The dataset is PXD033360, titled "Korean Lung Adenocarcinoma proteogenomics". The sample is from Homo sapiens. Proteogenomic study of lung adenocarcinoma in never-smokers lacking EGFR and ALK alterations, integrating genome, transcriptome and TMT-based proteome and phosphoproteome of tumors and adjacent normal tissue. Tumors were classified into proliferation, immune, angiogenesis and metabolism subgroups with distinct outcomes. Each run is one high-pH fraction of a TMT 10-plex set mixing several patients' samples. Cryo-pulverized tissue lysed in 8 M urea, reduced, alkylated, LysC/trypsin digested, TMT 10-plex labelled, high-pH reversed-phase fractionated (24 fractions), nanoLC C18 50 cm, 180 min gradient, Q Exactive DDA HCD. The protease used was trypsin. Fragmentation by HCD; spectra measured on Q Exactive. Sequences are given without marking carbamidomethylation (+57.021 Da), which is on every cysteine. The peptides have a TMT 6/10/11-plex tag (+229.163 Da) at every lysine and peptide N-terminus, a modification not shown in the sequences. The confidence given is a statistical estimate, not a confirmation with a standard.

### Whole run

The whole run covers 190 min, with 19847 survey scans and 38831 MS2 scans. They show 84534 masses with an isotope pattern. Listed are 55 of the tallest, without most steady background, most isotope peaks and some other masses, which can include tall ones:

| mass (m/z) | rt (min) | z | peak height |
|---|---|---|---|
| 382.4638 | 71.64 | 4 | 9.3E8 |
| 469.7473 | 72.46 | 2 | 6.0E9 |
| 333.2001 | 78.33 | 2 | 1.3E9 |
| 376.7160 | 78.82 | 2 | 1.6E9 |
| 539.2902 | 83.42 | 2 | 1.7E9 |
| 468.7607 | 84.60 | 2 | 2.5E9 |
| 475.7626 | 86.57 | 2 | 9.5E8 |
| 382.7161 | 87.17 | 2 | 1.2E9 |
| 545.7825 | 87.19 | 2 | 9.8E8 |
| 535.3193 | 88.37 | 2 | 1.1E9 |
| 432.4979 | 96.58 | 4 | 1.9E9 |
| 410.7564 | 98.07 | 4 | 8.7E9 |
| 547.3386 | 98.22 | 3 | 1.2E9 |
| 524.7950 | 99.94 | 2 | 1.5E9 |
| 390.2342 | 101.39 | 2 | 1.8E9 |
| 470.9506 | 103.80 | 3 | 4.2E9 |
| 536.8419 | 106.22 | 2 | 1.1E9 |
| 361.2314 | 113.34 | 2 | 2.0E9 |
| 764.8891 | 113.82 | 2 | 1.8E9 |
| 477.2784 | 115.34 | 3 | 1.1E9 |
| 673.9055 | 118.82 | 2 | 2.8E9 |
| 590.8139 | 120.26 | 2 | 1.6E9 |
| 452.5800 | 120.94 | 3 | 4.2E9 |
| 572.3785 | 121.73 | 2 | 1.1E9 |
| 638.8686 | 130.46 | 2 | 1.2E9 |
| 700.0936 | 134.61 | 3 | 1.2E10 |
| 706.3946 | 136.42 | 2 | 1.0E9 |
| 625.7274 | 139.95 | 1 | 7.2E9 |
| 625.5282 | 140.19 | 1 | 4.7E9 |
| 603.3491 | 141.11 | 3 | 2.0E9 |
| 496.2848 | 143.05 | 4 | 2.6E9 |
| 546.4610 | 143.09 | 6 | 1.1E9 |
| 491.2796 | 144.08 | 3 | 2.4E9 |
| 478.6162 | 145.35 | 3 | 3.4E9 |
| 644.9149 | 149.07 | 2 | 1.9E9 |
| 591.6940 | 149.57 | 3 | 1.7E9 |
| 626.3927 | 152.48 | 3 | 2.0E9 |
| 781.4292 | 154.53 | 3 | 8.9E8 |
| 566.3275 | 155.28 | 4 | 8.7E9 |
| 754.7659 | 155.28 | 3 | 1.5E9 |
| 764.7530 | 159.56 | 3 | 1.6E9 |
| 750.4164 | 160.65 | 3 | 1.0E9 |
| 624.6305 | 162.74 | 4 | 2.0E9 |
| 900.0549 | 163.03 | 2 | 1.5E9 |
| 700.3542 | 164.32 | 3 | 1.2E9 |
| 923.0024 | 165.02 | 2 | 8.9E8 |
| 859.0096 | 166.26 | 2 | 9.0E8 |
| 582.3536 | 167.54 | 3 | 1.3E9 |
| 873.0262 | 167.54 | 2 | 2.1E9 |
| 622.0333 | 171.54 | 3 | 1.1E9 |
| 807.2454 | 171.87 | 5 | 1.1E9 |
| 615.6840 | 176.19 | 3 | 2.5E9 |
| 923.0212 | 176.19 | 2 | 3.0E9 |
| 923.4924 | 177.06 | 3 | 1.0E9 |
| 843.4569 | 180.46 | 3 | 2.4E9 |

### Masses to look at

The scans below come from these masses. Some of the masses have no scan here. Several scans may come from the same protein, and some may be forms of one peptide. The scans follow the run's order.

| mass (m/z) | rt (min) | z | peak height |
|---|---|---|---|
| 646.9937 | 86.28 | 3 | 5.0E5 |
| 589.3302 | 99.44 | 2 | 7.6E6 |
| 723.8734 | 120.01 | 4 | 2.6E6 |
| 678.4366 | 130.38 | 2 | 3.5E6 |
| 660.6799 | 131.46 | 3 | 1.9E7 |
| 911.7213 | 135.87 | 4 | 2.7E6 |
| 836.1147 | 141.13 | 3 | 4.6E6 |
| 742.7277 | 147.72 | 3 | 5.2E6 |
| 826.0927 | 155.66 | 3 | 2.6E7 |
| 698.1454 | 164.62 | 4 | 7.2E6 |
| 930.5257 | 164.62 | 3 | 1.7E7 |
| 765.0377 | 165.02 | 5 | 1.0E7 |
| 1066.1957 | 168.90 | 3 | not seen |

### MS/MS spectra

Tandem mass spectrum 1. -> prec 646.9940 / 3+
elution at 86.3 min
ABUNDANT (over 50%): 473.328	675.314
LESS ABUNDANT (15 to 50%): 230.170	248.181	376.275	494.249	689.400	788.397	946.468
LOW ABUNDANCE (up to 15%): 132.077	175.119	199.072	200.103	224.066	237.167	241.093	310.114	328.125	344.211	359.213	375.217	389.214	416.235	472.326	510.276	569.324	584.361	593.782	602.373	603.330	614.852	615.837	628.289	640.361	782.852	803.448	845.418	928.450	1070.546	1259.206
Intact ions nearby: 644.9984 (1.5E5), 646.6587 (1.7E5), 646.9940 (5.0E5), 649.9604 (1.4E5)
Potential peptides: {"EGGSDLGM(ox)SGNSEPK": "90%"}
From: DNA mismatch repair protein Msh3 (MSH3, P20585)
Annotation: 376.28 = y1; 473.33 = y2; 237.17 = y2++; 602.37 = y3; 689.40 = y4; 803.45 = y5; 359.21 = b1; 416.24 = b2; 675.31 = b5; 788.40 = b6; 845.42 = b7; 584.36 = y3-H2O; 230.17 = cleaved tag

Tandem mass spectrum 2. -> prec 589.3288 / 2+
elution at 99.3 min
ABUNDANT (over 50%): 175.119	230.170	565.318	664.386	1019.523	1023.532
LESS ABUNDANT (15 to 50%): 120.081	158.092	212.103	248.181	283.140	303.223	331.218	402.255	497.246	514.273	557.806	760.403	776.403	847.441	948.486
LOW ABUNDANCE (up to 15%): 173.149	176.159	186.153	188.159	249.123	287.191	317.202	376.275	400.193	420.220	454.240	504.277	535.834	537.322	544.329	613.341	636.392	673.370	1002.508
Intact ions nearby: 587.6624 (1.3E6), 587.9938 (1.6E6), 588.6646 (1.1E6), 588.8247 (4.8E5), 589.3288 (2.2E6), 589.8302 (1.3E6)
Potential peptides: {"TAYVPNAGR": "99%"}
From: DNA repair nuclease/redox regulator APEX1 (APEX1, P27695)
Annotation: 175.12 = y1; 514.27 = y5; 613.34 = y6; 776.40 = y7; 847.44 = y8; 331.22 = b1; 402.26 = b2; 565.32 = b3; 664.39 = b4; 158.09 = y1-NH3; 400.19 = y4-NH3; 497.25 = y5-NH3; 303.22 = a1; 537.32 = a3; 636.39 = a4; 212.10 = internal PN; 283.14 = internal PNA; 230.17 = cleaved tag

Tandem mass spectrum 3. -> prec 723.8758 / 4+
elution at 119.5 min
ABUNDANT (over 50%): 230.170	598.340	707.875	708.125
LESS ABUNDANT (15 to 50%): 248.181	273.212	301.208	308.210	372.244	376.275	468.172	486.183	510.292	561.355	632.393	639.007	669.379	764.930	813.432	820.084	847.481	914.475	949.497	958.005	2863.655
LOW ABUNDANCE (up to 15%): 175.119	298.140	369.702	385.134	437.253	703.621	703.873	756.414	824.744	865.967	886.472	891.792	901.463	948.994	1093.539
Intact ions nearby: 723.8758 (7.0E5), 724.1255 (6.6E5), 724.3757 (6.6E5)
Potential peptides: {"AAPEASGTPSSDAVSRLEEEM(ox)RK": "90%"}
From: Coronin-1A (CORO1A, P31146)
Annotation: 376.28 = y1; 301.21 = b1; 372.24 = b2; 598.34 = b4; 669.38 = b5; 756.41 = b6; 813.43 = b7; 914.48 = b8; 273.21 = a1; 707.88 = precursor-CH4SO++++; 298.14 = internal APE; 230.17 = cleaved tag; 708.13 = precursor-CH4SO++++ isotope

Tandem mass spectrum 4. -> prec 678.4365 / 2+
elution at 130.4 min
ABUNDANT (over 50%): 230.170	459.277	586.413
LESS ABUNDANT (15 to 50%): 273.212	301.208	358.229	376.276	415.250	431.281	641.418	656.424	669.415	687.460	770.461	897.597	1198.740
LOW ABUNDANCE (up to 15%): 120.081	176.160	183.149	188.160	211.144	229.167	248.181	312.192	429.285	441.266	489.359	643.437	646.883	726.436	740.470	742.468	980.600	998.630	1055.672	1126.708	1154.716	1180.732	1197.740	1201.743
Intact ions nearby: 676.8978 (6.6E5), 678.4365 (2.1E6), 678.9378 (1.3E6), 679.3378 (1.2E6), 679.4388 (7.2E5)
Potential peptides: {"AGTPITPLK": "99%"}
From: Golgi reassembly-stacking protein 2 (GORASP2, Q9H8Y8)
Annotation: 376.28 = y1; 489.36 = y2; 586.41 = y3; 687.46 = y4; 897.60 = y6; 1055.67 = y8; 301.21 = b1; 358.23 = b2; 459.28 = b3; 669.42 = b5; 770.46 = b6; 980.60 = b8; 441.27 = b3-H2O; 273.21 = a1; 431.28 = a3; 641.42 = a5; 742.47 = a6; 183.15 = internal PI-CO; 211.14 = internal PI; 312.19 = internal TPI; 230.17 = cleaved tag

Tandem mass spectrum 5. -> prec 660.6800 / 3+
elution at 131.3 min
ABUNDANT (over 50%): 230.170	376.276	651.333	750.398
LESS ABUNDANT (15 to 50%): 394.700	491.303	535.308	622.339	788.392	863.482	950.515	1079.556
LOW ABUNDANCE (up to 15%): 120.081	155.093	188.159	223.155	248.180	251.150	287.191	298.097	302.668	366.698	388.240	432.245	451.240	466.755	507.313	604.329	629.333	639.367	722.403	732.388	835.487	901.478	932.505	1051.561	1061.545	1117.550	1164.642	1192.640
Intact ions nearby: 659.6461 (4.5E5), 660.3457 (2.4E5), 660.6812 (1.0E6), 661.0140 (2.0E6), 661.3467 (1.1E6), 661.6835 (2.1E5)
Potential peptides: {"GTFSQLSELHCDK": "99%"}
From: Hemoglobin subunit delta (HBD, P02042) (or a close relative)
Annotation: 376.28 = y1; 491.30 = y2; 651.33 = y3; 788.39 = y4; 394.70 = y4++; 901.48 = y5; 451.24 = y5++; 1117.55 = y7; 287.19 = b1; 388.24 = b2; 535.31 = b3; 622.34 = b4; 750.40 = b5; 863.48 = b6; 950.52 = b7; 1079.56 = b8; 1192.64 = b9; 604.33 = b4-H2O; 732.39 = b5-H2O; 932.51 = b7-H2O; 1061.55 = b8-H2O; 507.31 = a3; 722.40 = a5; 835.49 = a6; 1051.56 = a8; 1164.64 = a9; 223.16 = internal LH-CO; 251.15 = internal LH; 298.10 = internal HC; 120.08 = imm F; 230.17 = cleaved tag

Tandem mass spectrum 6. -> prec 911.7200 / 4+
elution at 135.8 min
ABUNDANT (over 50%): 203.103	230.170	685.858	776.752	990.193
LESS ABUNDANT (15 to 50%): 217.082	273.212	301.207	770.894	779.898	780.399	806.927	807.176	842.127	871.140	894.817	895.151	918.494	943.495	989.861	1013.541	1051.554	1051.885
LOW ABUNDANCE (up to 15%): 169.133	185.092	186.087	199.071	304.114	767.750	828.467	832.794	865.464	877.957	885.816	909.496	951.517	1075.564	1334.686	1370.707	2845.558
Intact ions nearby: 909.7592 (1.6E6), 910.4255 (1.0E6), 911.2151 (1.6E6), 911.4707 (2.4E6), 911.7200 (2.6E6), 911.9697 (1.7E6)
Potential peptides: {"APTTVEDRVGDSTPVSEKPVSAAVDANASESP selected as M+2": "95%"}
From: Golgi reassembly-stacking protein 2 (GORASP2, Q9H8Y8)
Annotation: 203.10 = y2; 301.21 = b1; 828.47 = b6; 943.50 = b7; 1370.71 = b11; 685.86 = b11++; 779.90 = b13++; 877.96 = b15++; 776.75 = b18+++; 842.13 = b20+++; 871.14 = b21+++; 894.82 = b22+++; 918.49 = b23+++; 951.52 = b24+++; 989.86 = b25+++; 1013.54 = b26+++; 1051.55 = b27+++; 185.09 = y2-H2O; 770.89 = b13-H2O++; 273.21 = a1; 186.09 = internal AN; 199.07 = internal SE-H2O; 217.08 = internal SE; 304.11 = internal DST; 230.17 = cleaved tag; 780.40 = b13++ isotope; 895.15 = b22+++ isotope; 990.19 = b25+++ isotope; 1051.89 = b27+++ isotope

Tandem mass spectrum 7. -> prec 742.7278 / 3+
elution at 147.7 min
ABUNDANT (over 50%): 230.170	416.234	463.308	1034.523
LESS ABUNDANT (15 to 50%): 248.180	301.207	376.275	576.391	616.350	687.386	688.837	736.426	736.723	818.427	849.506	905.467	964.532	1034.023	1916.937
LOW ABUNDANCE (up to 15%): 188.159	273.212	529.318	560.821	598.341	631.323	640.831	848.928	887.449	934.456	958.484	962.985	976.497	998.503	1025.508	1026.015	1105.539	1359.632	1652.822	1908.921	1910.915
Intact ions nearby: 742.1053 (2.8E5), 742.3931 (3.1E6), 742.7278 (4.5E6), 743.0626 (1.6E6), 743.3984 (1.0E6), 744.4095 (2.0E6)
Potential peptides: {"ADLSAMSAERDLCLSK selected as M+1": "99%"}
From: Serpin B9 (SERPINB9, P50453)
Annotation: 376.28 = y1; 463.31 = y2; 576.39 = y3; 736.43 = y4; 849.51 = y5; 964.53 = y6; 560.82 = y7++; 848.93 = y13++; 962.99 = y15++; 301.21 = b1; 416.23 = b2; 529.32 = b3; 616.35 = b4; 687.39 = b5; 818.43 = b6; 905.47 = b7; 976.50 = b8; 1105.54 = b9; 631.32 = b10++; 688.84 = b11++; 598.34 = b4-H2O; 887.45 = b7-H2O; 958.48 = b8-H2O; 1359.63 = b11-NH3; 273.21 = a1; 736.72 = precursor-NH3+++; 230.17 = cleaved tag

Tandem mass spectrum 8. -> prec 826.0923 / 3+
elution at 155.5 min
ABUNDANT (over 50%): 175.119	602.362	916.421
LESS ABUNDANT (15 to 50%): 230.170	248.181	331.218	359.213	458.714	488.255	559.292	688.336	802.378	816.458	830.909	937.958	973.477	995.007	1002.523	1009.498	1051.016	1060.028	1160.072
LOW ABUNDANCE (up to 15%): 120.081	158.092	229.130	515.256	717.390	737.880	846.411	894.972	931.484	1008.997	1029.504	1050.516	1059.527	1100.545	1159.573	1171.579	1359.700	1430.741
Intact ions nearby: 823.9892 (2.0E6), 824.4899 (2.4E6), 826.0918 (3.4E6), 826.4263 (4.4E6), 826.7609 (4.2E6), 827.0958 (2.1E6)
Potential peptides: {"EEAENNLAAFRADVDAATLAR": "99%"}
From: Desmin (DES, P17661)
Annotation: 175.12 = y1; 602.36 = y6; 717.39 = y7; 816.46 = y8; 931.48 = y9; 1002.52 = y10; 894.97 = y17++; 995.01 = y19++; 359.21 = b1; 488.26 = b2; 559.29 = b3; 688.34 = b4; 802.38 = b5; 916.42 = b6; 1029.50 = b7; 1100.55 = b8; 1171.58 = b9; 737.88 = b11++; 830.91 = b13++; 937.96 = b15++; 973.48 = b16++; 1009.00 = b17++; 1059.53 = b18++; 158.09 = y1-NH3; 229.13 = y2-NH3; 1359.70 = y13-NH3; 1430.74 = y14-NH3; 1050.52 = b18-H2O++; 1051.02 = b18-NH3++; 331.22 = a1; 120.08 = imm F; 230.17 = cleaved tag; 1009.50 = b17++ isotope; 1060.03 = b18++ isotope

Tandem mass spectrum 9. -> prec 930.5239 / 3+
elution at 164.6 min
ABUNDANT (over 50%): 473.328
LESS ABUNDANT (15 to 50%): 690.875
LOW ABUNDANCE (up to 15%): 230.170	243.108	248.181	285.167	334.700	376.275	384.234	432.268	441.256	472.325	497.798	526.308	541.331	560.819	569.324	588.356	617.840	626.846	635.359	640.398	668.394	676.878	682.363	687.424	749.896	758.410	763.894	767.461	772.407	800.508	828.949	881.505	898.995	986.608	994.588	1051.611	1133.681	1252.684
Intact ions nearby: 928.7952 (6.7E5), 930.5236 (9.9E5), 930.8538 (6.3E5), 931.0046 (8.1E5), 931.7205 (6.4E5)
Potential peptides: {"TTHVVNLGSNQYLFSVIVDPK": "99%"}
From: NudC domain-containing protein 1 (NUDCD1, Q96RS6)
Annotation: 376.28 = y1; 473.33 = y2; 588.36 = y3; 687.42 = y4; 800.51 = y5; 986.61 = y7; 1133.68 = y8; 432.27 = b2; 569.32 = b3; 285.17 = b3++; 668.39 = b4; 334.70 = b4++; 767.46 = b5; 384.23 = b5++; 881.51 = b6; 441.26 = b6++; 994.59 = b7; 497.80 = b7++; 1051.61 = b8; 526.31 = b8++; 1252.68 = b10; 626.85 = b10++; 690.88 = b11++; 772.41 = b12++; 828.95 = b13++; 560.82 = b9-H2O++; 617.84 = b10-H2O++; 682.36 = b11-NH3++; 763.89 = b12-NH3++; 541.33 = a3; 640.40 = a4; 243.11 = internal NQ; 230.17 = cleaved tag

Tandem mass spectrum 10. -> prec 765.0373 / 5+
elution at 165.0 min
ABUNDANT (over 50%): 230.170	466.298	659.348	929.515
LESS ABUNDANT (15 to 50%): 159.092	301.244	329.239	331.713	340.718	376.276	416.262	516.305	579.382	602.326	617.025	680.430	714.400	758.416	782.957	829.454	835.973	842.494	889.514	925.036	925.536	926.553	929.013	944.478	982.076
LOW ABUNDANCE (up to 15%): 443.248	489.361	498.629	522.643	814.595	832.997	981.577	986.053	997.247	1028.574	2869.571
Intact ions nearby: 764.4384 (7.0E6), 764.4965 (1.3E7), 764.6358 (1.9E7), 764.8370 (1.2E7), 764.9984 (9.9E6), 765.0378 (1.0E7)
Potential peptides: {"VHLTPEEKTAVNALWGKVNVDAVGGEALGR selected as M+3": "99%"}
From: Hemoglobin subunit delta (HBD, P02042) (or a close relative)
Annotation: 416.26 = y4; 602.33 = y6; 659.35 = y7; 758.42 = y8; 829.45 = y9; 944.48 = y10; 835.97 = y15++; 929.01 = y16++; 329.24 = b1; 466.30 = b2; 579.38 = b3; 680.43 = b4; 340.72 = b4++; 498.63 = b9+++; 782.96 = b10++; 889.51 = b12++; 925.04 = b13++; 617.03 = b13+++; 981.58 = b14++; 997.25 = b21+++; 331.71 = b4-H2O++; 301.24 = a1; 159.09 = imm W; 230.17 = cleaved tag; 925.54 = b13++ isotope; 929.52 = y16++ isotope; 982.08 = b14++ isotope

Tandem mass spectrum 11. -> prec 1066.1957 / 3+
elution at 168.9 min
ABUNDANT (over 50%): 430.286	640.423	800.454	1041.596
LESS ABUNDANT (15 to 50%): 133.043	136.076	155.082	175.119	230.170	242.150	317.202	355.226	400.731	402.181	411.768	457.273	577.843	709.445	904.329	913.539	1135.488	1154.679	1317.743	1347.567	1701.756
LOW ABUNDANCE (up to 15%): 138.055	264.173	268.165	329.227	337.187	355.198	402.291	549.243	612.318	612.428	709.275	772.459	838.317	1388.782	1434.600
Potential peptides: unknown

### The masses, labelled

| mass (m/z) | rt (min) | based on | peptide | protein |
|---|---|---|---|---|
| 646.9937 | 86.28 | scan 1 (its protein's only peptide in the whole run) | EGGSDLGM(ox)SGNSEPK | MSH3 (rests on one peptide) |
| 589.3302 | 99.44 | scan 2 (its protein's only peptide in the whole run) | TAYVPNAGR | APEX1 (rests on one peptide) |
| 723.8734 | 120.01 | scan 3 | AAPEASGTPSSDAVSRLEEEM(ox)RK | CORO1A |
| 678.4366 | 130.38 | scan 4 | AGTPITPLK | GORASP2 |
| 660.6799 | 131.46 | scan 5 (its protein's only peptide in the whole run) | GTFSQLSELHCDK | HBD (or a close relative) (rests on one peptide) |
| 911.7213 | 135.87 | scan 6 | APTTVEDRVGDSTPVSEKPVSAAVDANASESP selected as M+2 | GORASP2 |
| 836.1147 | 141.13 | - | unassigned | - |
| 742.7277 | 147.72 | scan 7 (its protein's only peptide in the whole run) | ADLSAMSAERDLCLSK selected as M+1 | SERPINB9 (rests on one peptide) |
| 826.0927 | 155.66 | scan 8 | EEAENNLAAFRADVDAATLAR | DES |
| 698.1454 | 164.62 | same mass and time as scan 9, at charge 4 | TTHVVNLGSNQYLFSVIVDPK | NUDCD1 |
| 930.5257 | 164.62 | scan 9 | TTHVVNLGSNQYLFSVIVDPK | NUDCD1 |
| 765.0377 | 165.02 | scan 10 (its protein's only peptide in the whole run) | VHLTPEEKTAVNALWGKVNVDAVGGEALGR selected as M+3 | HBD (or a close relative) (rests on one peptide) |
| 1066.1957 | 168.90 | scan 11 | unassigned | - |

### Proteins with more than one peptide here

- Scans 4 and 6: 2 peptides of Golgi reassembly-stacking protein 2 (GORASP2, Q9H8Y8). These scans cover residues 220-228 and 421-452 of its 452 residues.
- Scans 5 and 10: 2 peptides of Hemoglobin subunit delta (HBD, P02042). These scans cover residues 2-31 and 84-96 of its 147 residues.